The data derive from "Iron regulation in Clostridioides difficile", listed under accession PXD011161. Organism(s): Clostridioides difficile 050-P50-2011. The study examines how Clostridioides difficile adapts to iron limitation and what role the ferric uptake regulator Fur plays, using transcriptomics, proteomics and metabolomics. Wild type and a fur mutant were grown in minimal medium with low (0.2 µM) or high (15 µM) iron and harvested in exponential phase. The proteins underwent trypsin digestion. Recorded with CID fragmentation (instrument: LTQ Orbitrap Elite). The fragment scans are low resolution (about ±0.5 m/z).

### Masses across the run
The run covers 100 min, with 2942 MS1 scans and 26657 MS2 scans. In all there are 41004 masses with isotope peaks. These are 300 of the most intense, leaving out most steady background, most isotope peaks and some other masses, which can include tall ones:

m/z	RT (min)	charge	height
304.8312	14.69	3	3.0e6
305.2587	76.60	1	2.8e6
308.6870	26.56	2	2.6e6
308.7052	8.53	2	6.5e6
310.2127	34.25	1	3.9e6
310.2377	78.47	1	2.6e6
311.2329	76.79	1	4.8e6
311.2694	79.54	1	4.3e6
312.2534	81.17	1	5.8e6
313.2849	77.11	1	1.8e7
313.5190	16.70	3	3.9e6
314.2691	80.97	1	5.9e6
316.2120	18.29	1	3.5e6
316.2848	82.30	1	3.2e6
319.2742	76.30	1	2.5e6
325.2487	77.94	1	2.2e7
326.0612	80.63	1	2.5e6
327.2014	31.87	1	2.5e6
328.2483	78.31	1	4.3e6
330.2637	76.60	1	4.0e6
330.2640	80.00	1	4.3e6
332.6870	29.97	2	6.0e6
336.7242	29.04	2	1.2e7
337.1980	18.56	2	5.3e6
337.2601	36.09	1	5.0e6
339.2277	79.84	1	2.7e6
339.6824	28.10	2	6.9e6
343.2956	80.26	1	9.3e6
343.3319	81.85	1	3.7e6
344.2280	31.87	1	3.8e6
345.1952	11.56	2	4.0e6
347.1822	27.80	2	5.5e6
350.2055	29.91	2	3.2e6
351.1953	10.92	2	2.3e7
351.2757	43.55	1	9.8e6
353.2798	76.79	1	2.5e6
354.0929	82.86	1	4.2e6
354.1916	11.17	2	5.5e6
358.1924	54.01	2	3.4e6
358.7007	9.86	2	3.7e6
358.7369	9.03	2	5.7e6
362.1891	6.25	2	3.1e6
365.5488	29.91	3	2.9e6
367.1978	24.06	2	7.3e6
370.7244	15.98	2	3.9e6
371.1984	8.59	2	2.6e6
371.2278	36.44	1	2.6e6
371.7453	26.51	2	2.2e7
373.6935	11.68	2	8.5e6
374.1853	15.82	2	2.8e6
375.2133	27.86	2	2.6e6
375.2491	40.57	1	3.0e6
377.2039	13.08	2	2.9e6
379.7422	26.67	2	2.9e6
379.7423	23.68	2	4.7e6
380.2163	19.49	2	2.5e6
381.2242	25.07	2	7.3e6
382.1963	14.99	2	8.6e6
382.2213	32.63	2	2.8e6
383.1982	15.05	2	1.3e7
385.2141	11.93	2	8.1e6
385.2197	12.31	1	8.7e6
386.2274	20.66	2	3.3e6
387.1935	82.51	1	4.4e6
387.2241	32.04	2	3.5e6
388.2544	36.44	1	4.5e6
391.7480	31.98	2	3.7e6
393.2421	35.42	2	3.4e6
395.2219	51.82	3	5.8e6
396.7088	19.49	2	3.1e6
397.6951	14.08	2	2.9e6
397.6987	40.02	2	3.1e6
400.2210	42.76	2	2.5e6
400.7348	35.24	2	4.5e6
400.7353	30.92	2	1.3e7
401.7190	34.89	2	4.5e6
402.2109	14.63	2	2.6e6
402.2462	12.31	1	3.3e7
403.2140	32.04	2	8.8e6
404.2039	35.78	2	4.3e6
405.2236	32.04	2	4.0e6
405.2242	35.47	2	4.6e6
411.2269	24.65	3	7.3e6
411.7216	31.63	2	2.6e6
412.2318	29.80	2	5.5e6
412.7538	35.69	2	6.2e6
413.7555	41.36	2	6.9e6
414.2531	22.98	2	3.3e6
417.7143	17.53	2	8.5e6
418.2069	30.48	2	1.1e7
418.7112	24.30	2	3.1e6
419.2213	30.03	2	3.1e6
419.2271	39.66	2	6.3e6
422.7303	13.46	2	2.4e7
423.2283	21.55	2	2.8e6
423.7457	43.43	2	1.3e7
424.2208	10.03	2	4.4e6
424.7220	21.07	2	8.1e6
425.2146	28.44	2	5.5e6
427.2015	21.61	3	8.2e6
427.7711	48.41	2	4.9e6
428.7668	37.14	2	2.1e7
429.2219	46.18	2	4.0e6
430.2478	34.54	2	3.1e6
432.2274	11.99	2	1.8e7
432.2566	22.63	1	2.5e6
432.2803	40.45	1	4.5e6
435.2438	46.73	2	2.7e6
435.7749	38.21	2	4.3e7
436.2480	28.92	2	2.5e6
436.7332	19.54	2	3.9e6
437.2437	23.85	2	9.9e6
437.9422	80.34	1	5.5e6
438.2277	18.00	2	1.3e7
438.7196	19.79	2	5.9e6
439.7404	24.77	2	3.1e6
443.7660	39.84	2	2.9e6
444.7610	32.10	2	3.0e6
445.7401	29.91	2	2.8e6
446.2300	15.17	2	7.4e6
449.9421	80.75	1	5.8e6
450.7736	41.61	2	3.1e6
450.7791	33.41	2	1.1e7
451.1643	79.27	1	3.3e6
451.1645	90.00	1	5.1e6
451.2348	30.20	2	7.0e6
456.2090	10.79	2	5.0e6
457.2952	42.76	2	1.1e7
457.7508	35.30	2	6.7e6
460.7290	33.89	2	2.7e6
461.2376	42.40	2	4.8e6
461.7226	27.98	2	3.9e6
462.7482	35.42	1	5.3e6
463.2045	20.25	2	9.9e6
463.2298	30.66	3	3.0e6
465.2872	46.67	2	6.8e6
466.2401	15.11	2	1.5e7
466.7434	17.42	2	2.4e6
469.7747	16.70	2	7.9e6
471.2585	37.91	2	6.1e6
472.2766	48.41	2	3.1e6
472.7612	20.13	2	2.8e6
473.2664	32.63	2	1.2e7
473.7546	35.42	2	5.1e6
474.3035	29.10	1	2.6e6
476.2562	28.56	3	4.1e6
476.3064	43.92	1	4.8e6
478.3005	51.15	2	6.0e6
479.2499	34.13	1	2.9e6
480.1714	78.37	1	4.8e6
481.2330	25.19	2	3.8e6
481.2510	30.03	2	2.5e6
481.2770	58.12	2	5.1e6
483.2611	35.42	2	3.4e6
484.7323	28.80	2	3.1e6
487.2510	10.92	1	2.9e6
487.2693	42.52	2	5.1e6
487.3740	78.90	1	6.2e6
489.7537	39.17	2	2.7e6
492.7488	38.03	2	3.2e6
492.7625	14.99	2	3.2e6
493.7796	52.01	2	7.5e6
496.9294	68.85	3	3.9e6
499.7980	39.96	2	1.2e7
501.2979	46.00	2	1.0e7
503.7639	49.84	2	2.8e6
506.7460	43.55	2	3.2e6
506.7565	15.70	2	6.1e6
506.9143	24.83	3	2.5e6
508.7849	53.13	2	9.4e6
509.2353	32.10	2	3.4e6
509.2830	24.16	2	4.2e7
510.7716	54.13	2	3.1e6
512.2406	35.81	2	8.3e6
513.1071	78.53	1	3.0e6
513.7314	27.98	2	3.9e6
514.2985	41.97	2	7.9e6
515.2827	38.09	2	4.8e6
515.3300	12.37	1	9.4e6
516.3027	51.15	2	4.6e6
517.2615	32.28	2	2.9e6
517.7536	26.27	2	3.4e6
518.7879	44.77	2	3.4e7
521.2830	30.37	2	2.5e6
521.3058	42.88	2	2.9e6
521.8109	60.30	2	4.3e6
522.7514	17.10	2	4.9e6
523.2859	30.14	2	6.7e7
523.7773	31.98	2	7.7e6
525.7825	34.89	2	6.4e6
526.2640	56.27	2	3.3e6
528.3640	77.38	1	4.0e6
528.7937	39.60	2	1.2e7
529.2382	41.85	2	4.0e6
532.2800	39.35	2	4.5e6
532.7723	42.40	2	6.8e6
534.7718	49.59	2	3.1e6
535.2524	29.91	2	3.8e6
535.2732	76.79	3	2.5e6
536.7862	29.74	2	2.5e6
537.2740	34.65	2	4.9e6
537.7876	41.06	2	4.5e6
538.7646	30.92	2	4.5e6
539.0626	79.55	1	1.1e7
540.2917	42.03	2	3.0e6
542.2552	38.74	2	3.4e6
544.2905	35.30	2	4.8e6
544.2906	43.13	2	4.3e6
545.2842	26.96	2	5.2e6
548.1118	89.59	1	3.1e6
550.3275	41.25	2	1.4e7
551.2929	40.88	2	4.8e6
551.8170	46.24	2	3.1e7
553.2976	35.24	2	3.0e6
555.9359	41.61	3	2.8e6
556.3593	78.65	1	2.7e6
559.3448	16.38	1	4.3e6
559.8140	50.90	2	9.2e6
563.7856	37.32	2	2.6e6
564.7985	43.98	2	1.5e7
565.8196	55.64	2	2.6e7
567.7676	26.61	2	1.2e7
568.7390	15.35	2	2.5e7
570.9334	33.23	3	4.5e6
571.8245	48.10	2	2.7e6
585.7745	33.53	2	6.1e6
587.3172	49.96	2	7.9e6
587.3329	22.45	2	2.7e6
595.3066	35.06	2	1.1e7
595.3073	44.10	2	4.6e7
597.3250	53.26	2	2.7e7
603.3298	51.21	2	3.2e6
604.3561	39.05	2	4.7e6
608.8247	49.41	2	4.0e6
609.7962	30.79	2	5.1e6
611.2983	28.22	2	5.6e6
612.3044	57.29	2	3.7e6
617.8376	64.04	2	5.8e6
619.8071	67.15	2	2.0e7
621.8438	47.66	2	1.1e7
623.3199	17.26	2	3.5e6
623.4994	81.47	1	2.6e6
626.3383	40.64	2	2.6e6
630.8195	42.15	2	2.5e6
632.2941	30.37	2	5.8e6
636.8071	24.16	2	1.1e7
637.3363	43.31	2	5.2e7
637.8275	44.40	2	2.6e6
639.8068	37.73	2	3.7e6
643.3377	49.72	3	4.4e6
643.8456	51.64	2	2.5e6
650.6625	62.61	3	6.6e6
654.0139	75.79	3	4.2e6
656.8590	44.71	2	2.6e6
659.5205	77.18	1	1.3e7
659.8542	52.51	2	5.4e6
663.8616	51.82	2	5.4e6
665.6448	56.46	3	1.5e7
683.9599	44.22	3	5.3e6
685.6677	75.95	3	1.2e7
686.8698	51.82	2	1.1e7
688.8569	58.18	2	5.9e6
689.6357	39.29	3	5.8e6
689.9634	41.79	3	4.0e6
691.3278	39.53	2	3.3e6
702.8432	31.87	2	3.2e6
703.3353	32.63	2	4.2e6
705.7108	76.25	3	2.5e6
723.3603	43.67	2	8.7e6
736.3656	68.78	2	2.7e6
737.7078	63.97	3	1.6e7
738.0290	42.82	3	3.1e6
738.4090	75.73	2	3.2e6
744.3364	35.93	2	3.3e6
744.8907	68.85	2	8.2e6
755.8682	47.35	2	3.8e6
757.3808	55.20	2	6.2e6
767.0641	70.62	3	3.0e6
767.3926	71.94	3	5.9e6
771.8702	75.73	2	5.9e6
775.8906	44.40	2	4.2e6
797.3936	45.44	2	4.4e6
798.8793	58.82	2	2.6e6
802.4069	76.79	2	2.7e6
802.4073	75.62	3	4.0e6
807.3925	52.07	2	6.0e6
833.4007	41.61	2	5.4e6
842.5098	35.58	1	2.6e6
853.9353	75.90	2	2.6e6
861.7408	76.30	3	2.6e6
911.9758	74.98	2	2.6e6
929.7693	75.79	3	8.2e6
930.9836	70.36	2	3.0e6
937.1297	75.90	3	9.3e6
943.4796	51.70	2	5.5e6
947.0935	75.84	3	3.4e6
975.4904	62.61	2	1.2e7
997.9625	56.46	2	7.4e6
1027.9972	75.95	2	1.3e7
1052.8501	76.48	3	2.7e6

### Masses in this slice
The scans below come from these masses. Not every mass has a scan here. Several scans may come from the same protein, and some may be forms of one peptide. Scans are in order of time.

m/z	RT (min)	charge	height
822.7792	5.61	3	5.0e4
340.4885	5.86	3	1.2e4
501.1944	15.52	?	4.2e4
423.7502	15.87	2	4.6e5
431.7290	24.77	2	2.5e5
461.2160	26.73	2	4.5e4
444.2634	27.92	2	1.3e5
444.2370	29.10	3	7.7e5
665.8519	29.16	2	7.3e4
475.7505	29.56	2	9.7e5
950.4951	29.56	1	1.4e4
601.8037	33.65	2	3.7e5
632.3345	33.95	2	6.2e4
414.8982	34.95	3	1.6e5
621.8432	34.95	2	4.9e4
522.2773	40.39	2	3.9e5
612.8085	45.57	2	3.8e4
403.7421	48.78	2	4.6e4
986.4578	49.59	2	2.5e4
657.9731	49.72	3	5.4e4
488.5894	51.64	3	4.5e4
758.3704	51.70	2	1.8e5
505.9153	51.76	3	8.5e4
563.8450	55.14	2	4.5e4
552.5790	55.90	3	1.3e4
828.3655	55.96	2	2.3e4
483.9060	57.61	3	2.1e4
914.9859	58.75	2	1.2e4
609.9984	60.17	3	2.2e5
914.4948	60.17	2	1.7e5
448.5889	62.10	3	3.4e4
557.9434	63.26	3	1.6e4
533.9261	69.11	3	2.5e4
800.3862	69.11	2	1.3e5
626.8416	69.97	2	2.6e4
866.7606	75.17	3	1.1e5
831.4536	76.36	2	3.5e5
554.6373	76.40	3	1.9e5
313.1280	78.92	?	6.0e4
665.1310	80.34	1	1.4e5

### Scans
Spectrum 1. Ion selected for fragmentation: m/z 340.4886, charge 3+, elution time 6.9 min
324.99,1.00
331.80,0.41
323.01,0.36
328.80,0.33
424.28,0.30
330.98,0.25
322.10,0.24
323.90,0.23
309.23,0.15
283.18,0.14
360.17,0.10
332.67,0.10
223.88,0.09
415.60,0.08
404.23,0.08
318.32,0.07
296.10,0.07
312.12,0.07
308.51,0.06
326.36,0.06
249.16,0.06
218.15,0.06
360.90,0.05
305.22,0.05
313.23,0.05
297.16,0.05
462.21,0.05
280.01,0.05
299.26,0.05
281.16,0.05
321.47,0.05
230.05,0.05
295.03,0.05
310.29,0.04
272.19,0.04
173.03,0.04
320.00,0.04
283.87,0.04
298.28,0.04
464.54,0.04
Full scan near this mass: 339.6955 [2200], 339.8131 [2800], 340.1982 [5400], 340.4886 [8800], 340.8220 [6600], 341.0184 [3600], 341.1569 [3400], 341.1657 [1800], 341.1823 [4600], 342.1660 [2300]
Peak assignments: 331.80 (y5++), 424.28 (y7++), 283.18 (b3-H2O or y7+++), 360.17 (y6++), 223.88 (y3++), 173.03 (b2)
Match: GDQGTDDRR
Estimated confidence: high
From: Membrane protein (CD630_12840, Q18BE5)

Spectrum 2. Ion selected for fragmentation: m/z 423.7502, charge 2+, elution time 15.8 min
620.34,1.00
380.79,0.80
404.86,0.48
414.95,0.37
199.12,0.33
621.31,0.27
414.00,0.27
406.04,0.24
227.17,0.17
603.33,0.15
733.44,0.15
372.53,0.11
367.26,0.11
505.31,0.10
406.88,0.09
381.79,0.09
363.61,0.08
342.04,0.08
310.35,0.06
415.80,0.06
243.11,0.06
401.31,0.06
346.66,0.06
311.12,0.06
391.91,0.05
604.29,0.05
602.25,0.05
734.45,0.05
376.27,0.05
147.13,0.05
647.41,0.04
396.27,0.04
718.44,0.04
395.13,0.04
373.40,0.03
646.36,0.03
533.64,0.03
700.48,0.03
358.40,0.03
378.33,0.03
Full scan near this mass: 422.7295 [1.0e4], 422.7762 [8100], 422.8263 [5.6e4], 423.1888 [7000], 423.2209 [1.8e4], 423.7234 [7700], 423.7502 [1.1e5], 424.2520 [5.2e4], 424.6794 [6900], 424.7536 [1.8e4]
Peak assignments: 620.34 (y5), 414.95 (prec-H2O++), 199.12 (a2), 621.31 (y5 iso1), 227.17 (b2), 603.33 (y5-NH3), 733.44 (y6), 367.26 (y6++), 505.31 (y4), 604.29 (y5-NH3 iso1), 602.25 (y5-H2O), 734.45 (y6 iso1), 376.27 (y3), 147.13 (y1), 700.48 (b6)
Match: LLDETKK
Estimated confidence: high
From: Membrane protein (CD630_12840, Q18BE5)

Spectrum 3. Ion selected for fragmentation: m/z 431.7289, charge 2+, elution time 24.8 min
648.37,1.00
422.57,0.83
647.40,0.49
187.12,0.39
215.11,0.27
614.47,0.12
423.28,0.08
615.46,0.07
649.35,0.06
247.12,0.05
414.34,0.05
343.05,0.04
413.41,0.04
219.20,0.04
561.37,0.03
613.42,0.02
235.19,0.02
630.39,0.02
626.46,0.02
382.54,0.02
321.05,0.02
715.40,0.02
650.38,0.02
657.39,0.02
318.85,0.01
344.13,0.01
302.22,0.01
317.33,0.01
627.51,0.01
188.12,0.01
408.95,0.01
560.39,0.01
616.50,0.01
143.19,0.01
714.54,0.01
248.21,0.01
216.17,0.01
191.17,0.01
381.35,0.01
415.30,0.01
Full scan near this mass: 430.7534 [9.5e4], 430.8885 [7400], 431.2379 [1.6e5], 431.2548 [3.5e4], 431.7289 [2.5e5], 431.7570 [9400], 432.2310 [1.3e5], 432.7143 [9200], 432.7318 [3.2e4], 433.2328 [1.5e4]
Peak assignments: 648.37 (y6), 422.57 (prec-H2O++), 187.12 (a2), 215.11 (b2), 649.35 (y6 iso1), 561.37 (y5), 630.39 (y6-H2O)
Match: TLSTDPTK
Estimated confidence: very low
From: Cwp16 (L7PEW4), if the peptide is right

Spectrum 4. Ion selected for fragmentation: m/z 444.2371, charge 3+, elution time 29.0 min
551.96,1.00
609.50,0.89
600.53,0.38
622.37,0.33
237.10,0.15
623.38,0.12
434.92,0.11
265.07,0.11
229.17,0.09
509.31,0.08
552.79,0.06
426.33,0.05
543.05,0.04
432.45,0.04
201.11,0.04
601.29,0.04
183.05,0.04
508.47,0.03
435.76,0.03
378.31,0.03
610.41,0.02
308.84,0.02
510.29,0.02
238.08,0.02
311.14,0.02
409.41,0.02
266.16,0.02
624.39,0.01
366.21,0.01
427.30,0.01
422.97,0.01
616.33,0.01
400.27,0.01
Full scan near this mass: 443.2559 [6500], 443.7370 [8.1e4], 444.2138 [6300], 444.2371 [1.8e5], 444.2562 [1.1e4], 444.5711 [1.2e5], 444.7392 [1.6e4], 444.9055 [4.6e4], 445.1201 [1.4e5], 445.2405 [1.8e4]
Peak assignments: 551.96 (y10++), 609.50 (y11++), 600.53 (b6 or y11-H2O++), 229.17 (b2), 201.11 (a2), 508.47 (y9++), 308.84 (y5++)
Match: IDSGNIDNINKK
Estimated confidence: high
From: Membrane protein (CD630_12840, Q18BE5)

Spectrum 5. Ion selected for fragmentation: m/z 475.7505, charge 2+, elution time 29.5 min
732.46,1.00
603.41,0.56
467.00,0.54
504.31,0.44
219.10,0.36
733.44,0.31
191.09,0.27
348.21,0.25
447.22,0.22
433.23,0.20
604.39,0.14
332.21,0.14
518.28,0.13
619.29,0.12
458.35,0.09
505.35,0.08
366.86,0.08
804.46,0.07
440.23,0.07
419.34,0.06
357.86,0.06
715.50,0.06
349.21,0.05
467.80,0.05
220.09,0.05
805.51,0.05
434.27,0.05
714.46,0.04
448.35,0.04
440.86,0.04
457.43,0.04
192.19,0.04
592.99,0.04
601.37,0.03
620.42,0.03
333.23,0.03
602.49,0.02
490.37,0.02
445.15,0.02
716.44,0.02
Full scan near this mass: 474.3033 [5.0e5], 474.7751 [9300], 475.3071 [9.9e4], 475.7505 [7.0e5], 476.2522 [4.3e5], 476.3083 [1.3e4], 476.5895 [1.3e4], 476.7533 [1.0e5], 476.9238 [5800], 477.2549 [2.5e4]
Peak assignments: 732.46 (y7), 603.41 (y6), 467.00 (prec-H2O++), 504.31 (y5), 219.10 (b2), 733.44 (y7 iso1), 191.09 (a2), 348.21 (b3), 447.22 (b4), 433.23 (y4), 604.39 (y6 iso1), 332.21 (y3), 518.28 (b5), 619.29 (b6), 505.35 (y5 iso1), 366.86 (y7++), 804.46 (b8), 440.23 (y8++), 419.34 (a4), 805.51 (b8 iso1), 434.27 (y4 iso1), 714.46 (y7-H2O), 448.35 (b4 iso1), 601.37 (b6-H2O), 620.42 (b6 iso1), 490.37 (a5)
Match: AFEVATGQK
Estimated confidence: high
From: Membrane protein (CD630_12840, Q18BE5)

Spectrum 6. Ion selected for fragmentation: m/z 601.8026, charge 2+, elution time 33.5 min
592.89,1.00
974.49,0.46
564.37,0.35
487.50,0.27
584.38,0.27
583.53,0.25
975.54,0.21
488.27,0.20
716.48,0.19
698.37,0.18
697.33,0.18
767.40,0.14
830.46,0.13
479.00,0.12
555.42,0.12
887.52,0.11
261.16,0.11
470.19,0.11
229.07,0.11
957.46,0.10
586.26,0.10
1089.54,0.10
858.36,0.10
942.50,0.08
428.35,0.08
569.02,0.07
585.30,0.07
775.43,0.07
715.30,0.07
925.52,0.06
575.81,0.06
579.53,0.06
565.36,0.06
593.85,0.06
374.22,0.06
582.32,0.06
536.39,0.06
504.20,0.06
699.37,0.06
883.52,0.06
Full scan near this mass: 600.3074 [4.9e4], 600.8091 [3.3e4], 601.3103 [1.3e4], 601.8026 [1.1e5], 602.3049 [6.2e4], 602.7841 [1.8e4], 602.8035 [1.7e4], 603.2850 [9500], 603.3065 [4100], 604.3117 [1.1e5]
Peak assignments: 592.89 (prec-H2O++), 974.49 (y9), 975.54 (y9 iso1), 488.27 (y4), 716.48 (y6), 698.37 (y6-H2O or b7-NH3), 697.33 (b7-H2O), 830.46 (y7), 479.00 (y9-H2O++), 887.52 (y8), 261.16 (y2), 470.19 (b5-NH3), 229.07 (b2), 957.46 (y9-NH3), 586.26 (y5-NH3), 1089.54 (y10), 942.50 (b9), 715.30 (b7), 925.52 (b9-NH3), 374.22 (y3), 582.32 (b6-H2O), 536.39 (y10-H2O++)
Match: IDSGNIDNINK
Estimated confidence: high
From: Membrane protein (CD630_12840, Q18BE5)

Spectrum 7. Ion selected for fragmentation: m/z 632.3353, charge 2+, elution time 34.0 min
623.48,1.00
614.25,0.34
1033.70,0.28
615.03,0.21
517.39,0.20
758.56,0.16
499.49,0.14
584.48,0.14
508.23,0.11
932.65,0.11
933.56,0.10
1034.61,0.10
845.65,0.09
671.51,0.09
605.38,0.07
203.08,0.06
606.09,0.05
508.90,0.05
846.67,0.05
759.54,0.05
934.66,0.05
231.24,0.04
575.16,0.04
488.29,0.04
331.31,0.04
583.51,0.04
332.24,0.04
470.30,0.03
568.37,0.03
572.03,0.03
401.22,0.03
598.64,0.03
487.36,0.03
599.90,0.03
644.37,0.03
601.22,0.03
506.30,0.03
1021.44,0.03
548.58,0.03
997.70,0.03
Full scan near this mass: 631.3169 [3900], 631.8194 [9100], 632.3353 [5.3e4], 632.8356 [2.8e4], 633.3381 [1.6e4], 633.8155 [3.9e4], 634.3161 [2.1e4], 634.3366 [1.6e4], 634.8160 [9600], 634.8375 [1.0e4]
Peak assignments: 623.48 (prec-H2O++), 1033.70 (y11), 517.39 (y11++), 758.56 (y8), 584.48 (y6), 932.65 (y10), 933.56 (b10), 1034.61 (y11 iso1), 845.65 (y9), 671.51 (y7), 846.67 (y9 iso1), 934.66 (b10 iso1), 231.24 (b2), 488.29 (b5-H2O), 331.31 (y3), 332.24 (b3), 401.22 (b4-H2O), 487.36 (y5), 506.30 (b5)
Match: VMTSSSSPGVALK
Estimated confidence: high
From: 2-ketoisovalerate ferredoxin reductase (porA_3, A0AAX3H914)

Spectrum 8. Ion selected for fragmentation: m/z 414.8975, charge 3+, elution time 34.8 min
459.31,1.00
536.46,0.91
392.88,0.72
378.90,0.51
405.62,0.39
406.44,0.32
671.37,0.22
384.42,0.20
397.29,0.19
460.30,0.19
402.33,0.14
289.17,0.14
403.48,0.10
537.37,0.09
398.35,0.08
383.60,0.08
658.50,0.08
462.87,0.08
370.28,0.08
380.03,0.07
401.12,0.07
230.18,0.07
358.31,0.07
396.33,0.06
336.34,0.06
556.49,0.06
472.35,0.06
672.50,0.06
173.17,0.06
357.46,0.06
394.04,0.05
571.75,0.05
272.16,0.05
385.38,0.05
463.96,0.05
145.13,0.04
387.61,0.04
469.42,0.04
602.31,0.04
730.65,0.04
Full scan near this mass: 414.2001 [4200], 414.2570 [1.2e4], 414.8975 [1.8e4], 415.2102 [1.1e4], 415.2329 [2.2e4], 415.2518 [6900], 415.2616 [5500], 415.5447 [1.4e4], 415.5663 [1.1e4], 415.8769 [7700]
Peak assignments: 459.31 (y4), 392.88 (b7++), 671.37 (b6), 460.30 (y4 iso1), 402.33 (y3), 289.17 (y2), 383.60 (b7-H2O++), 230.18 (y4++), 336.34 (b6++), 556.49 (b5), 672.50 (b6 iso1), 272.16 (y2-NH3), 145.13 (y2++)
Match: AKEINDLGINR
Estimated confidence: high
From: Membrane protein (CD630_12840, Q18BE5)

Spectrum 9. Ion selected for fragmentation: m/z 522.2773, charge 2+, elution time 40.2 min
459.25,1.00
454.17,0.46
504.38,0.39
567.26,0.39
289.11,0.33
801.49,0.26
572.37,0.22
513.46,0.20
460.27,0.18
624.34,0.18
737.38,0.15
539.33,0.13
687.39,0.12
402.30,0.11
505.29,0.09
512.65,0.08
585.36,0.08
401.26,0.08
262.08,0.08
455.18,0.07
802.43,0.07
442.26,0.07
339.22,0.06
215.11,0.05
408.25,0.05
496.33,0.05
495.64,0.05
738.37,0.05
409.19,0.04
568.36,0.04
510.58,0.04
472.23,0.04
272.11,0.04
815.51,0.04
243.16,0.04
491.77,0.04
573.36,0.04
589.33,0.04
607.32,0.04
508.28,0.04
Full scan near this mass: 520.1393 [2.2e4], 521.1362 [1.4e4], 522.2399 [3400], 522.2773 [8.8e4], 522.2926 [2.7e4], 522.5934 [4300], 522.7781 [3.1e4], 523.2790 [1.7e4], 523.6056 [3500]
Against scan 8, this peptide measures about 199.13 Da lighter. The peaks in common include that scan's y2, y3 and y4. Moved by the same mass: that scan's b6 to 472.23 (b4 here).
Peak assignments: 459.25 (y4), 454.17 (b4-H2O), 567.26 (b5-H2O), 289.11 (y2), 801.49 (y7), 572.37 (y5), 513.46 (prec-H2O++), 460.27 (y4 iso1), 624.34 (b6-H2O), 737.38 (b7-H2O), 687.39 (y6), 402.30 (y3), 585.36 (b5), 401.26 (y7++), 802.43 (y7 iso1), 442.26 (y4-NH3), 339.22 (b3-H2O), 215.11 (a2), 472.23 (b4), 272.11 (y2-NH3), 243.16 (b2), 573.36 (y5 iso1)
Match: EINDLGINR
Estimated confidence: high
From: Membrane protein (CD630_12840, Q18BE5)

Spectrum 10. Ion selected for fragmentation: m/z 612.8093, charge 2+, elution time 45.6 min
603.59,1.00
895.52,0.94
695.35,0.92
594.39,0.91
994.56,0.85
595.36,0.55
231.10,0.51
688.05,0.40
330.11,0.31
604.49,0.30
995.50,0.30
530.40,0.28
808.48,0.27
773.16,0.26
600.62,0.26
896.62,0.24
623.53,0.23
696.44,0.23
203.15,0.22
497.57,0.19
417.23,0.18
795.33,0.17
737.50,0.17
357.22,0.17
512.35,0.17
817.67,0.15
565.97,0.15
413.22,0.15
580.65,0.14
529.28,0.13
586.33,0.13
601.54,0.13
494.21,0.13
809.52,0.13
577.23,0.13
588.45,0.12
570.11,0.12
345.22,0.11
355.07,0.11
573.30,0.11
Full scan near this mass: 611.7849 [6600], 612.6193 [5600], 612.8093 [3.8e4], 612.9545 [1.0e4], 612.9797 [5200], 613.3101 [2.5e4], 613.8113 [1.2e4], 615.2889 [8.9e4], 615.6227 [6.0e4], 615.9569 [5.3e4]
Peak assignments: 603.59 (prec-H2O++), 895.52 (y8), 695.35 (y6), 594.39 (y5), 994.56 (y9), 231.10 (b2), 330.11 (b3), 995.50 (y9 iso1), 530.40 (b5), 808.48 (y7), 896.62 (y8 iso1), 696.44 (y6 iso1), 203.15 (a2), 417.23 (b4), 512.35 (b5-H2O), 809.52 (y7 iso1)
Match: TEVSLTGNFEK
Estimated confidence: high
From: Pyruvate, phosphate dikinase (ppdK, A0AAX3GXR4)

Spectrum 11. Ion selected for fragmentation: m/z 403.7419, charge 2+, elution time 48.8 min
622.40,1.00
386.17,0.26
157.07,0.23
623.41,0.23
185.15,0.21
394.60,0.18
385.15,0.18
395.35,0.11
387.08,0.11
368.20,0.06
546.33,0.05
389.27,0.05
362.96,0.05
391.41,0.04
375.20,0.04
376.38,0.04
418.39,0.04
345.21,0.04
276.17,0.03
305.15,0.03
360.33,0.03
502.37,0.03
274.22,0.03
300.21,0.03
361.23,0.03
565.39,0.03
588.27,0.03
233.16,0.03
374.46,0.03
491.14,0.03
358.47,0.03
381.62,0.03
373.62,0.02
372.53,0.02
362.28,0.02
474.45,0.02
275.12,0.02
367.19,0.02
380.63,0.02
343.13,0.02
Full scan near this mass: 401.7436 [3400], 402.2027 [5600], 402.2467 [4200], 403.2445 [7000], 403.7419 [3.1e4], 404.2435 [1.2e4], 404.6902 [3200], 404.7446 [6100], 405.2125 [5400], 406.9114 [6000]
Peak assignments: 622.40 (y6), 157.07 (a2), 623.41 (y6 iso1), 185.15 (b2), 394.60 (prec-H2O++), 389.27 (b4), 418.39 (y4), 305.15 (y3), 502.37 (b5), 565.39 (y5)
Match: AIGFLTGK
Estimated confidence: high
From: Protein of uncharacterized function DUF116 (SAMEA1402399_00148, A0AB74Q6Y4)

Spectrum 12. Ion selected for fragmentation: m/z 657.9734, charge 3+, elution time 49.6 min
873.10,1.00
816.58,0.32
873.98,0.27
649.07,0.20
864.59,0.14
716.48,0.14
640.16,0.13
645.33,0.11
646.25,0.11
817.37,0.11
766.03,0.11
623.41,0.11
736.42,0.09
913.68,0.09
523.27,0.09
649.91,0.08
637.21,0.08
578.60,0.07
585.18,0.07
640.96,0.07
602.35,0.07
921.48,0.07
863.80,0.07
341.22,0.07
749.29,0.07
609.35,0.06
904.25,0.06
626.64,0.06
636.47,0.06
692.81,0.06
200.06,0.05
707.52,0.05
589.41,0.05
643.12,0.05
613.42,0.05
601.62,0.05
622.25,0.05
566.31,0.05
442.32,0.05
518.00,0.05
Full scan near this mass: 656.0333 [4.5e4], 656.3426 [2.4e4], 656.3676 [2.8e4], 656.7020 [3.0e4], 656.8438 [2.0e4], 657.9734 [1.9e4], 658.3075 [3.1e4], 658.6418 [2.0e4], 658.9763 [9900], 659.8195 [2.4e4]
Peak assignments: 873.10 (y15++), 816.58 (y14++), 716.48 (y12++), 766.03 (y13++), 736.42 (y6), 913.68 (b16++), 523.27 (b5-H2O), 921.48 (y8), 341.22 (b3), 200.06 (a2), 589.41 (y5), 442.32 (b4)
Match: NILTVEMSM[Dioxidation]GQM[Oxidation]VEDVK
Estimated confidence: very low
Lower-ranked matches: NILTVEM[Oxidation]SM[Dioxidation]GQMVEDVK (very low); NILTVEM[Oxidation]SMGQM[Dioxidation]VEDVK (very low)
The site of the modification is ambiguous.
From: 2-ketoisovalerate ferredoxin reductase (porA_3, A0AAX3H914), if the peptide is right

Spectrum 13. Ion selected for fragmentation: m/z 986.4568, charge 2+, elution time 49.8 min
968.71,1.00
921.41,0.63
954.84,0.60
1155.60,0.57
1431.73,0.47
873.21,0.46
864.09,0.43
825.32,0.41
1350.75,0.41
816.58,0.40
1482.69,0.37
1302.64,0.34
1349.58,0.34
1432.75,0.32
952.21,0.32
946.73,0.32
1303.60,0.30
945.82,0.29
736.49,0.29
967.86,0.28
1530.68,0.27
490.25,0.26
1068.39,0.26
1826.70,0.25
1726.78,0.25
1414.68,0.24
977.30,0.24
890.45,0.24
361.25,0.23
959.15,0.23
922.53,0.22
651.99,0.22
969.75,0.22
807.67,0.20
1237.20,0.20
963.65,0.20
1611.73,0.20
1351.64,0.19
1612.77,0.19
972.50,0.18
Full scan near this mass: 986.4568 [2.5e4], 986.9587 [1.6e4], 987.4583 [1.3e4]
Peak assignments: 921.41 (y8), 1431.73 (y12), 873.21 (y15++), 816.58 (y14++), 1482.69 (b13), 1302.64 (y11), 1432.75 (y12 iso1), 1303.60 (y11 iso1), 736.49 (y6), 1530.68 (y13), 490.25 (y4), 1726.78 (b15), 1414.68 (y12-NH3), 977.30 (prec-H2O++), 361.25 (y3), 922.53 (y8 iso1), 651.99 (y11++), 807.67 (y14-H2O++), 1611.73 (b14), 1612.77 (b14 iso1)
Match: NILTVEM[Dioxidation]SMGQM[Oxidation]VEDVK
Estimated confidence: low
Lower-ranked matches: NILTVEMSM[Dioxidation]GQM[Oxidation]VEDVK (low)
The site of the modification is ambiguous.
From: 2-ketoisovalerate ferredoxin reductase (porA_3, A0AAX3H914)

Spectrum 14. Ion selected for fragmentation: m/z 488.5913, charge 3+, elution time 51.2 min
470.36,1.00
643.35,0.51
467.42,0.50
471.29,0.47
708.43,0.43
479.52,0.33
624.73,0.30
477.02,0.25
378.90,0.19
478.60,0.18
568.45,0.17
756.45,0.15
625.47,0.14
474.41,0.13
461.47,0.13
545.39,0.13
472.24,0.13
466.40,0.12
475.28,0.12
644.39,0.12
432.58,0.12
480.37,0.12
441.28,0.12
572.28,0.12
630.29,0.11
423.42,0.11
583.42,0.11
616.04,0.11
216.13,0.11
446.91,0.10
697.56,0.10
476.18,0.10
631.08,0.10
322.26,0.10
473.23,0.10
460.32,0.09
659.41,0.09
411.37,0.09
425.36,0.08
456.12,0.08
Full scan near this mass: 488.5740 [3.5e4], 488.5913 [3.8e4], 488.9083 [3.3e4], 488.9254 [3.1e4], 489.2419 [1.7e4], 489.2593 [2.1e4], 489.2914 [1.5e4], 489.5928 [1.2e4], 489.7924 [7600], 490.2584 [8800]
Peak assignments: 470.36 (y4), 624.73 (y11++), 568.45 (y10++), 441.28 (b8++), 583.42 (y5), 216.13 (b2), 697.56 (y6), 659.41 (b12++)
Match: TNLGSM[Oxidation]M[Oxidation]NIPILK
Estimated confidence: high
From: Membrane protein (CD630_12840, Q18BE5)

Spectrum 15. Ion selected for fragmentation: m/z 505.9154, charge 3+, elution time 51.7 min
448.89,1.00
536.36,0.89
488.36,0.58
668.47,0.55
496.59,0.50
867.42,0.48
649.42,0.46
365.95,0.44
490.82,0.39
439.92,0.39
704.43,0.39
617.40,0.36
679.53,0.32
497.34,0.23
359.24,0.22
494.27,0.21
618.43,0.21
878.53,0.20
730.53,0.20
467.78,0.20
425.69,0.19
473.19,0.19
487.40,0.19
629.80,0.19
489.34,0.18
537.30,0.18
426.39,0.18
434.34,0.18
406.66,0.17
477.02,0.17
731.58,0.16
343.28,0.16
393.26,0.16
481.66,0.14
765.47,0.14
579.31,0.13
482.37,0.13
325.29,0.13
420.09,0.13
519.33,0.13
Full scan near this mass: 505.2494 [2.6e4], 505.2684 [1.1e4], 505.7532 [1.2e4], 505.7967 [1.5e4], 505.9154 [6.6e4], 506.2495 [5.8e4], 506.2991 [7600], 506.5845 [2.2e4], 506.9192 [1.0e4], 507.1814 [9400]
Peak assignments: 536.36 (y4), 867.42 (b8), 649.42 (y5), 490.82 (b9++), 704.43 (b7), 679.53 (y11++), 359.24 (b4), 629.80 (y10++), 537.30 (y4 iso1), 434.34 (b8++), 406.66 (y6++), 579.31 (y9++), 325.29 (y5++), 519.33 (y4-NH3)
Match: ASVTTEDYINFQK
Estimated confidence: high
From: Membrane protein (CD630_12840, Q18BE5)

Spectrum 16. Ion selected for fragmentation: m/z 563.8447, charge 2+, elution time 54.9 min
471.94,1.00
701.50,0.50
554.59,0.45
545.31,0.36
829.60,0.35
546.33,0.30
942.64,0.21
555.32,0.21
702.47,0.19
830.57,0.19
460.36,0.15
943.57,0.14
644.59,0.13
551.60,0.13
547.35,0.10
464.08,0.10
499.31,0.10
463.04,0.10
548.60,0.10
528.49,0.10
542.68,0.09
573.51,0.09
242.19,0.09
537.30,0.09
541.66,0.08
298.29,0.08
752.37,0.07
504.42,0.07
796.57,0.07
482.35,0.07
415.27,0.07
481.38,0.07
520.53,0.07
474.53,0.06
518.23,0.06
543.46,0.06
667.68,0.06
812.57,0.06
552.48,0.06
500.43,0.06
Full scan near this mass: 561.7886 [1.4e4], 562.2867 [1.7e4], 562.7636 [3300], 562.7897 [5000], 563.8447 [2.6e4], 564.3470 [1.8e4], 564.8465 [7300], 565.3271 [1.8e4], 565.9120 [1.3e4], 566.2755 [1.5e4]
Peak assignments: 471.94 (y9++), 701.50 (y7), 829.60 (y8), 942.64 (y9), 702.47 (y7 iso1), 830.57 (y8 iso1), 460.36 (y4), 943.57 (y9 iso1), 644.59 (y6), 463.04 (y9-H2O++), 528.49 (y10++), 573.51 (y5), 298.29 (b3), 796.57 (b8), 415.27 (y8++), 667.68 (b7), 812.57 (y8-NH3)
Match: AIIQGAIEAIK
Estimated confidence: high
From: Pyruvate, phosphate dikinase (ppdK, A0AAX3GXR4)

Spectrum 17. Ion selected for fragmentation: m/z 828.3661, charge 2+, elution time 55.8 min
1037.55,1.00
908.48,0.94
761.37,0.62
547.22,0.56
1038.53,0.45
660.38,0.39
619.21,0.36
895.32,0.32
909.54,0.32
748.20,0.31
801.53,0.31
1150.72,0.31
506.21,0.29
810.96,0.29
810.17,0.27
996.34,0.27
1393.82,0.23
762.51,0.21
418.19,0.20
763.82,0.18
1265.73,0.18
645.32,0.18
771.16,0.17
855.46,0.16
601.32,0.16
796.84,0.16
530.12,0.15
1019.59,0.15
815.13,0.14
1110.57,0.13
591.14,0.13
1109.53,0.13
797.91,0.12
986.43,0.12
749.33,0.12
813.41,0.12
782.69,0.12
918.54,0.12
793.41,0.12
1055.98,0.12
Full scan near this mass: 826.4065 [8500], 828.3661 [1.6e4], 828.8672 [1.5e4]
Peak assignments: 1037.55 (y8), 908.48 (y7), 761.37 (y6), 547.22 (y4), 1038.53 (y8 iso1), 660.38 (y5), 619.21 (b5), 895.32 (b7), 909.54 (y7 iso1), 748.20 (b6), 1150.72 (y9), 506.21 (b4), 996.34 (b8), 762.51 (y6 iso1), 418.19 (y3), 1265.73 (y10), 771.16 (y12++), 601.32 (b5-H2O), 1019.59 (y8-H2O), 1109.53 (b9), 749.33 (b6 iso1)
Match: DM[Oxidation]QDIEFTIENER
Estimated confidence: high
From: Pyruvate, phosphate dikinase (ppdK, A0AAX3GXR4)

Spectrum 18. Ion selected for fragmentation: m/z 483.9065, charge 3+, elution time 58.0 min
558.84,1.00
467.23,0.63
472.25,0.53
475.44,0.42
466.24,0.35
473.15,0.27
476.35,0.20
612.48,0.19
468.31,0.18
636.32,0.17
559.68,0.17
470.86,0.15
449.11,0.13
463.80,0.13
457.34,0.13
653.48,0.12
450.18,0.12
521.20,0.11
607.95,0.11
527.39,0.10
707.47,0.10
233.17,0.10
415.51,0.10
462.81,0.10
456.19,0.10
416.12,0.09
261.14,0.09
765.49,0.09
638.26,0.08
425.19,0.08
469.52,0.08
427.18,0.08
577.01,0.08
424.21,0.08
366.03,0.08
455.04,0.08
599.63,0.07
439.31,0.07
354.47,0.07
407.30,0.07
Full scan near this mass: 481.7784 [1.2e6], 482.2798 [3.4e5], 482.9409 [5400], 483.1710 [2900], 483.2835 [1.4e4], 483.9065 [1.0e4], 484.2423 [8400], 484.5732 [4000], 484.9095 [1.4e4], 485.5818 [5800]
Peak assignments: none made
Match: no confident match

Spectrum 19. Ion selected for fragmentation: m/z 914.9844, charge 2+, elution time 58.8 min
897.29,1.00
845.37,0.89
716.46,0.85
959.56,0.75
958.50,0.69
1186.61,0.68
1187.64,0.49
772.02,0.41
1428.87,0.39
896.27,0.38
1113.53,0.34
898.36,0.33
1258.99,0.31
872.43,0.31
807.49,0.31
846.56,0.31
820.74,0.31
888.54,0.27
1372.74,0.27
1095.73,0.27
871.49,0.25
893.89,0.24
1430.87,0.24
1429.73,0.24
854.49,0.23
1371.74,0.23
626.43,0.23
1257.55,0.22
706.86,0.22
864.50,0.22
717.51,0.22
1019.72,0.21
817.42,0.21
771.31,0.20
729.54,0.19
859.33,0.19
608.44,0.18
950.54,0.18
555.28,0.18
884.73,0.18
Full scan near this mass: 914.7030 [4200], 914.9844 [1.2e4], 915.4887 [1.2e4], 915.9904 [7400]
Peak assignments: 845.37 (y7), 716.46 (y6), 958.50 (y8), 1186.61 (y10), 1187.64 (y10 iso1), 1428.87 (y13), 1113.53 (b11), 846.56 (y7 iso1), 871.49 (b9), 1429.73 (y13 iso1), 854.49 (b9-NH3), 1371.74 (y12), 626.43 (b7-NH3), 1257.55 (y11), 864.50 (y16++), 717.51 (y6 iso1), 771.31 (y14++), 555.28 (b6-NH3)
Match: TSVIGNADIIENN[Deamidated]QLVK
Estimated confidence: low
Lower-ranked matches: TSVIGNADIIEN[Deamidated]NQLVK (very low); TSVIGNADIIENNQ[Deamidated]LVK (very low)
The site of the modification is ambiguous.
From: Membrane protein (CD630_12840, Q18BE5)

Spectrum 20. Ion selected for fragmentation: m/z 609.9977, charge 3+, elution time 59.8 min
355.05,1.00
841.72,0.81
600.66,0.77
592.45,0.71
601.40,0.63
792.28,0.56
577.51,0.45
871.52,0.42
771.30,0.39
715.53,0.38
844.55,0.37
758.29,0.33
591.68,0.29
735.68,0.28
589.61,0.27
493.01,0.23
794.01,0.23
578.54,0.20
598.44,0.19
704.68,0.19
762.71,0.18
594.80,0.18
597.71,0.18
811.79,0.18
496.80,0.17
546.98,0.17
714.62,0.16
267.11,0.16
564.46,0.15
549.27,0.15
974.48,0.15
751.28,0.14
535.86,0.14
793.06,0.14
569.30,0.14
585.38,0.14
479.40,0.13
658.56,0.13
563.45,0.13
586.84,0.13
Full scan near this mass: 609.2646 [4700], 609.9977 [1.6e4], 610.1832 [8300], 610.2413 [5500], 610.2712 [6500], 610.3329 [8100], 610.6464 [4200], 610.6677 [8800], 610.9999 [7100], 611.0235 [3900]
Peak assignments: 841.72 (b16++), 601.40 (y5), 792.28 (b15++), 871.52 (b9), 771.30 (y14++), 715.53 (y6), 844.55 (y7), 758.29 (b8), 735.68 (b14++), 493.01 (b10++), 714.62 (y13++), 535.86 (y9++), 479.40 (y8++)
Match: TSVIGNADIIENNQLVK
Estimated confidence: fairly high
From: Membrane protein (CD630_12840, Q18BE5)

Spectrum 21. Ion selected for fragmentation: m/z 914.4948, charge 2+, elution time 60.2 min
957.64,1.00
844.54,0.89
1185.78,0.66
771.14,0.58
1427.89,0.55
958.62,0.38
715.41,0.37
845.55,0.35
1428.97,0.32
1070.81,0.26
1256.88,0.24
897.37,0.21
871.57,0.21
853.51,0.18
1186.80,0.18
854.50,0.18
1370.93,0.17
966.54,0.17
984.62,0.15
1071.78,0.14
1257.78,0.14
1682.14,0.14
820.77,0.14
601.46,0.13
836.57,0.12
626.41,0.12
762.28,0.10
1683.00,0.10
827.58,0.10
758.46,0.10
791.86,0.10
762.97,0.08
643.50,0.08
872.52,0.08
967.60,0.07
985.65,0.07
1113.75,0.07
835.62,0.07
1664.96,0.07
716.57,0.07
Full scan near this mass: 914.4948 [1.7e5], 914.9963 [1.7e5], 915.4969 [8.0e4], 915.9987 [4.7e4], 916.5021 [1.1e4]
Same neutral mass as scan 20, at another charge and at about the same time. Shared peaks include that scan's b8, b9, y5, y6, y7 and y14++.
Peak assignments: 957.64 (y8), 844.54 (y7), 1185.78 (y10), 771.14 (y14++), 1427.89 (y13), 958.62 (y8 iso1), 715.41 (y6), 845.55 (y7 iso1), 1428.97 (y13 iso1), 1070.81 (y9), 1256.88 (y11), 871.57 (b9), 853.51 (b9-H2O), 1186.80 (y10 iso1), 1370.93 (y12), 984.62 (b10), 1071.78 (y9 iso1), 1257.78 (y11 iso1), 1682.14 (b16), 820.77 (y15++), 601.46 (y5), 626.41 (b7-NH3), 762.28 (y14-H2O++), 1683.00 (b16 iso1), 827.58 (y7-NH3), 758.46 (b8), 643.50 (b7), 872.52 (b9 iso1), 985.65 (b10 iso1), 1113.75 (b11), 1664.96 (b16-NH3), 716.57 (y6 iso1)
Match: TSVIGNADIIENNQLVK
Estimated confidence: high
From: Membrane protein (CD630_12840, Q18BE5)

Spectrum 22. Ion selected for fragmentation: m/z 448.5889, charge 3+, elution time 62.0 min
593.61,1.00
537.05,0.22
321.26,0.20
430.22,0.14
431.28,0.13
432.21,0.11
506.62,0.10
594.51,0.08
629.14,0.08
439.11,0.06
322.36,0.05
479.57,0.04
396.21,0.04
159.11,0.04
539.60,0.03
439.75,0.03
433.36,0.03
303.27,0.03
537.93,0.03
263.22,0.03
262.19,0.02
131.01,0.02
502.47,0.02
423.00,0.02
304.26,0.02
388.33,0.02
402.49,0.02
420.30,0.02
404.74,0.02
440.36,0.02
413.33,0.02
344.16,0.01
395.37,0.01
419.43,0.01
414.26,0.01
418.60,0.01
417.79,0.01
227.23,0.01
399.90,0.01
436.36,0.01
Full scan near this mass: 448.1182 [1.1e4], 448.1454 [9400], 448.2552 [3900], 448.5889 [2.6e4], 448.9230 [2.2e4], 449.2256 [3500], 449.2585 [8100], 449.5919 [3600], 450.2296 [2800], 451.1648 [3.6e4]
Peak assignments: 593.61 (y10++), 537.05 (y9++), 629.14 (y11++), 479.57 (y8++), 159.11 (b2)
Match: SAIDILREEGIK
Estimated confidence: medium
From: 2-ketoisovalerate ferredoxin reductase (porA_3, A0AAX3H914), if the peptide is right

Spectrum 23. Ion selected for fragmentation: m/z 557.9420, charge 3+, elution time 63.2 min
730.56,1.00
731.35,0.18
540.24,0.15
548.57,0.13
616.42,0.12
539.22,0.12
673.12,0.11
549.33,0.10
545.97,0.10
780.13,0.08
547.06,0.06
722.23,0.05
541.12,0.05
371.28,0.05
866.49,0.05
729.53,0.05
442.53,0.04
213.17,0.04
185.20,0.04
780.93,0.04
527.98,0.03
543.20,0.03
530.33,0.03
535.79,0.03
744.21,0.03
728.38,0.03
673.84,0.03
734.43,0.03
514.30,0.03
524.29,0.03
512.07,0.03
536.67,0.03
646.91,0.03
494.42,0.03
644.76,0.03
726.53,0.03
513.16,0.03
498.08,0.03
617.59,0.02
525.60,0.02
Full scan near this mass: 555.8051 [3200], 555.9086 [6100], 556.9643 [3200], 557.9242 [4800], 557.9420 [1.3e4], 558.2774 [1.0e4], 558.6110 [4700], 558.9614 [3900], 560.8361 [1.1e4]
Peak assignments: 730.56 (y12++), 616.42 (y10++), 673.12 (y11++), 780.13 (y13++), 213.17 (b2), 494.42 (y8++), 726.53 (y6)
Match: IVDLDEFNPM[Oxidation]LGHR
Estimated confidence: high
From: Pyruvate, phosphate dikinase (ppdK, A0AAX3GXR4)

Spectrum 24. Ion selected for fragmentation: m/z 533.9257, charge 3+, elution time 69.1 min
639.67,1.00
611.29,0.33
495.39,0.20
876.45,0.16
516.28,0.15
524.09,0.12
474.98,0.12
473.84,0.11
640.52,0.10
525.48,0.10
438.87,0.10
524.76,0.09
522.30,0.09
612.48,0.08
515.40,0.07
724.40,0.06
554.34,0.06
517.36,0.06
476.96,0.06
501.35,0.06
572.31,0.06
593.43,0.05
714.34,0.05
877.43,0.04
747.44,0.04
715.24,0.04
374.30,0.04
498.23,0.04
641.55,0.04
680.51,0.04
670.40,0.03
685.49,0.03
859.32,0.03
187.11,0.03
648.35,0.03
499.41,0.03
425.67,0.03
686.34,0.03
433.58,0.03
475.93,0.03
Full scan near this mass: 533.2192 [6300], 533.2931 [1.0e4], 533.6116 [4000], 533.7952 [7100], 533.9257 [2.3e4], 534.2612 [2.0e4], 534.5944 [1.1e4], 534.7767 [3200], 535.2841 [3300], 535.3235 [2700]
Peak assignments: 611.29 (y5), 495.39 (b9++), 876.45 (b8), 524.09 (b10++), 438.87 (b8++), 612.48 (y5 iso1), 724.40 (y6), 554.34 (y4), 476.96 (y8++), 501.35 (b5), 572.31 (b11-H2O++), 877.43 (b8 iso1), 747.44 (b7), 374.30 (b7++), 648.35 (b6)
Match: NSDAIFVELGDTYR
Estimated confidence: high
From: Membrane protein (CD630_12840, Q18BE5)

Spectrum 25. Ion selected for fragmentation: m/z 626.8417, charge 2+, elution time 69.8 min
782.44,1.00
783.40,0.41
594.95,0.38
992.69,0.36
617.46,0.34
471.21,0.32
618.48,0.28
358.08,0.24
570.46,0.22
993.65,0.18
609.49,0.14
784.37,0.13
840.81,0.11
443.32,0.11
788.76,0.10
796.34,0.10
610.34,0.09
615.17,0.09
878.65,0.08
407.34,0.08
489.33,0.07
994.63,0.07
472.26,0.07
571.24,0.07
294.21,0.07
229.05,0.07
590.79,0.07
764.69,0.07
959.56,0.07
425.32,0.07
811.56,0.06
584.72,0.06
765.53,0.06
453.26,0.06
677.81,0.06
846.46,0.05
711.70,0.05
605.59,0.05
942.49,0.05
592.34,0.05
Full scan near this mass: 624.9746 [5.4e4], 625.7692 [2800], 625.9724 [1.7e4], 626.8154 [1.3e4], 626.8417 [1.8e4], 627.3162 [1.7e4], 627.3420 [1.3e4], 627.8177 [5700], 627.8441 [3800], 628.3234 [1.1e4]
Peak assignments: 992.69 (y8), 617.46 (y5), 471.21 (b4-H2O), 358.08 (b3-NH3), 570.46 (y9++), 993.65 (y8 iso1), 878.65 (y7), 407.34 (y3), 489.33 (b4), 294.21 (y2), 764.69 (y6), 959.56 (b8), 846.46 (b7), 942.49 (b8-NH3)
Match: IM[Oxidation]NNFPILFK
Estimated confidence: high
From: Membrane protein (CD630_12840, Q18BE5)

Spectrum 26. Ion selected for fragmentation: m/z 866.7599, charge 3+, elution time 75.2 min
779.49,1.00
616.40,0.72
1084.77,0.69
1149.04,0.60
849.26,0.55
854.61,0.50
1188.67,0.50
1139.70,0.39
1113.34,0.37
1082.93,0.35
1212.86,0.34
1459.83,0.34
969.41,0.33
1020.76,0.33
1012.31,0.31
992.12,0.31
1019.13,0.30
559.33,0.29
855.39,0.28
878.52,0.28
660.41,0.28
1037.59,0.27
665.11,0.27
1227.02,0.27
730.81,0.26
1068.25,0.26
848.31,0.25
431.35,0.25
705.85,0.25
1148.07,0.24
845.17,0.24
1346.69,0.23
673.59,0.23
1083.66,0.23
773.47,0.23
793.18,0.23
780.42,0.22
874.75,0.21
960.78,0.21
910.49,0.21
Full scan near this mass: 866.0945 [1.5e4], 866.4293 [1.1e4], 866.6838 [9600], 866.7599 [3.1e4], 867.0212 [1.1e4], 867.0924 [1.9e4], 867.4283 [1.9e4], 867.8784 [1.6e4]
Peak assignments: 779.49 (y9), 616.40 (y8), 1084.77 (b22++), 1149.04 (b24++), 1188.67 (b12), 1139.70 (y12), 1113.34 (b23++), 1212.86 (b26++), 1459.83 (b15), 1020.76 (b20++), 992.12 (b19++), 559.33 (y7), 878.52 (y10), 665.11 (b14-H2O++), 730.81 (b15++), 1068.25 (y22-H2O++), 431.35 (y5), 705.85 (y15++), 1346.69 (b14), 673.59 (b7), 780.42 (y9 iso1), 910.49 (b18++)
Match: IGGAFVQAESEVSAINM[Oxidation]VYGGAGAGAR
Estimated confidence: fairly high
From: 2-ketoisovalerate ferredoxin reductase (porA_3, A0AAX3H914)

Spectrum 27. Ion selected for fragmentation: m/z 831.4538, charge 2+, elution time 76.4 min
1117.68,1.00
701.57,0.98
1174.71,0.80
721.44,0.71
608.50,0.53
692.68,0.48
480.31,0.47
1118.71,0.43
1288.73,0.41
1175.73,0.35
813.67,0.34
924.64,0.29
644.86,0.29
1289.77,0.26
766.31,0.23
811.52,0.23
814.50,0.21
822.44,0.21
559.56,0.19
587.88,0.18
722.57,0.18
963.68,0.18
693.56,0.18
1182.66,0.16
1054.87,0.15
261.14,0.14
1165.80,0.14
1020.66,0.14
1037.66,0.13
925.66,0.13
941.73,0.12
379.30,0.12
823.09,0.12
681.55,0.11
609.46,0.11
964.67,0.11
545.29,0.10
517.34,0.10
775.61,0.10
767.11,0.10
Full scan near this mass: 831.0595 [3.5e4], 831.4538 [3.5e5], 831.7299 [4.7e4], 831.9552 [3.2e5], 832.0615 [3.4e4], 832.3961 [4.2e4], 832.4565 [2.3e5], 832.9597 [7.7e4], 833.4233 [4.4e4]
Peak assignments: 1117.68 (y10), 701.57 (y13++), 1174.71 (y11), 721.44 (y6), 608.50 (y5), 480.31 (y4), 1118.71 (y10 iso1), 1288.73 (y12), 1175.73 (y11 iso1), 924.64 (b9-NH3), 644.86 (y12++), 1289.77 (y12 iso1), 811.52 (b8-NH3), 822.44 (prec-H2O++), 559.56 (y10++), 587.88 (y11++), 722.57 (y6 iso1), 963.68 (y8), 1182.66 (b11), 261.14 (b2), 1020.66 (y9), 1037.66 (b10-NH3), 925.66 (b9-NH3 iso1), 941.73 (b9), 379.30 (y3), 609.46 (y5 iso1), 964.67 (y8 iso1), 545.29 (b5), 517.34 (a5)
Match: IFLNGPGEILQTFGR
Estimated confidence: high
From: Membrane protein (CD630_12840, Q18BE5)

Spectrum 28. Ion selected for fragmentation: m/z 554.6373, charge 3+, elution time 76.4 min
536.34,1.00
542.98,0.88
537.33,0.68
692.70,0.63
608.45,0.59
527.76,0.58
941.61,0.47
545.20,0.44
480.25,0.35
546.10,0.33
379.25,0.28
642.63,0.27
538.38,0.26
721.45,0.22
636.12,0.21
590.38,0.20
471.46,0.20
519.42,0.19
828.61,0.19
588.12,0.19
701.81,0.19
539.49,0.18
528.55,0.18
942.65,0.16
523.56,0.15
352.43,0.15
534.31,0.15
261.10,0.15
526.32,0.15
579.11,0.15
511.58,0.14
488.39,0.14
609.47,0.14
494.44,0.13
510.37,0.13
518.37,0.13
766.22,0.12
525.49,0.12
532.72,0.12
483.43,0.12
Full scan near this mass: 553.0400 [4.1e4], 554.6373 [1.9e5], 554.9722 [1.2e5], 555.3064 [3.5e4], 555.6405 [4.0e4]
Same neutral mass as scan 27, at another charge and at about the same time. Shared peaks include scan 27's b5, b9, y3, y4, y5, y6, y11++ and y13++.
Peak assignments: 608.45 (y5), 527.76 (b10++), 941.61 (b9), 545.20 (b5), 480.25 (y4), 379.25 (y3), 642.63 (b12++ or b6), 721.45 (y6), 590.38 (y5-H2O), 471.46 (b9++ or b4-NH3), 828.61 (b8), 588.12 (y11++), 701.81 (y13++), 942.65 (b9 iso1), 261.10 (b2), 488.39 (b4), 609.47 (y5 iso1)
Match: IFLNGPGEILQTFGR
Estimated confidence: high
From: Membrane protein (CD630_12840, Q18BE5)

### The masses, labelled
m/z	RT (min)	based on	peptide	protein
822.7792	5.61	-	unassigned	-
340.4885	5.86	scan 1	GDQGTDDRR	Membrane protein (Q18BE5)
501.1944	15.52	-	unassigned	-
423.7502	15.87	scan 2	LLDETKK	Membrane protein (Q18BE5)
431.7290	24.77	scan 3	TLSTDPTK (only a guess)	Cwp16 (L7PEW4), if the peptide is right
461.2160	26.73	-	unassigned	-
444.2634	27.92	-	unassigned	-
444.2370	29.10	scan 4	IDSGNIDNINKK	Membrane protein (Q18BE5)
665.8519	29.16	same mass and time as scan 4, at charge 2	IDSGNIDNINKK	Membrane protein (Q18BE5)
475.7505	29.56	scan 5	AFEVATGQK	Membrane protein (Q18BE5)
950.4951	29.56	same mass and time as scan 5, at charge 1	AFEVATGQK	Membrane protein (Q18BE5)
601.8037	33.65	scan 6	IDSGNIDNINK	Membrane protein (Q18BE5)
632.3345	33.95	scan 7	VMTSSSSPGVALK	2-ketoisovalerate ferredoxin reductase (A0AAX3H914)
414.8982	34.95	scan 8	AKEINDLGINR	Membrane protein (Q18BE5)
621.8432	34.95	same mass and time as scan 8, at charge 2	AKEINDLGINR	Membrane protein (Q18BE5)
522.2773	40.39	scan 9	EINDLGINR	Membrane protein (Q18BE5)
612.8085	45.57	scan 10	TEVSLTGNFEK	ppdK
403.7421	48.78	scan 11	AIGFLTGK	Protein of uncharacterized function DUF116 (A0AB74Q6Y4)
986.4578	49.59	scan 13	NILTVEM[Dioxidation]SMGQM[Oxidation]VEDVK (site uncertain)	2-ketoisovalerate ferredoxin reductase (A0AAX3H914)
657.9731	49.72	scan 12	NILTVEMSM[Dioxidation]GQM[Oxidation]VEDVK (only a guess)	2-ketoisovalerate ferredoxin reductase (A0AAX3H914), if the peptide is right
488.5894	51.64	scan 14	TNLGSM[Oxidation]M[Oxidation]NIPILK	Membrane protein (Q18BE5)
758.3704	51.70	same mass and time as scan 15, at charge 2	ASVTTEDYINFQK	Membrane protein (Q18BE5)
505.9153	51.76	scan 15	ASVTTEDYINFQK	Membrane protein (Q18BE5)
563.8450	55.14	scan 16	AIIQGAIEAIK	ppdK
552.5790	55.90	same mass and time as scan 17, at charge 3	DM[Oxidation]QDIEFTIENER	ppdK
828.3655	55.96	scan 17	DM[Oxidation]QDIEFTIENER	ppdK
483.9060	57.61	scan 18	unassigned	-
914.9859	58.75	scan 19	TSVIGNADIIENN[Deamidated]QLVK (site uncertain)	Membrane protein (Q18BE5)
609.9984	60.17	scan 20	TSVIGNADIIENNQLVK	Membrane protein (Q18BE5)
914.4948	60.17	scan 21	TSVIGNADIIENNQLVK	Membrane protein (Q18BE5)
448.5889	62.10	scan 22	SAIDILREEGIK (uncertain)	2-ketoisovalerate ferredoxin reductase (A0AAX3H914), if the peptide is right
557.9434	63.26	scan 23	IVDLDEFNPM[Oxidation]LGHR	ppdK
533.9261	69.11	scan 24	NSDAIFVELGDTYR	Membrane protein (Q18BE5)
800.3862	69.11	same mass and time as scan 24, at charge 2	NSDAIFVELGDTYR	Membrane protein (Q18BE5)
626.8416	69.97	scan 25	IM[Oxidation]NNFPILFK	Membrane protein (Q18BE5)
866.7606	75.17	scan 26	IGGAFVQAESEVSAINM[Oxidation]VYGGAGAGAR	2-ketoisovalerate ferredoxin reductase (A0AAX3H914)
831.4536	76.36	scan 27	IFLNGPGEILQTFGR	Membrane protein (Q18BE5)
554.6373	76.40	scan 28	IFLNGPGEILQTFGR	Membrane protein (Q18BE5)
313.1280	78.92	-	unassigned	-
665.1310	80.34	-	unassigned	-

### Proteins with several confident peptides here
- Scans 1, 2, 4, 5, 6, 8, 9, 14, 15, 19, 20, 21, 24, 25, 27 and 28: 13 peptides of Membrane protein (CD630_12840, Q18BE5). These scans cover residues 39-51, 67-75, 86-98, 106-125, 154-170, 185-196, 211-217, 221-234, 613-627 and 666-675 of its 723 residues.
- Scans 7, 13 and 26: 3 peptides of 2-ketoisovalerate ferredoxin reductase (porA_3, A0AAX3H914). These scans cover residues 46-85 and 300-316 of its 359 residues. Scans 12 and 22 may belong here too.
- Scans 10, 16, 17 and 23: 4 peptides of Pyruvate, phosphate dikinase (ppdK, A0AAX3GXR4). These scans cover residues 318-330, 514-524, 653-666 and 684-694 of its 875 residues.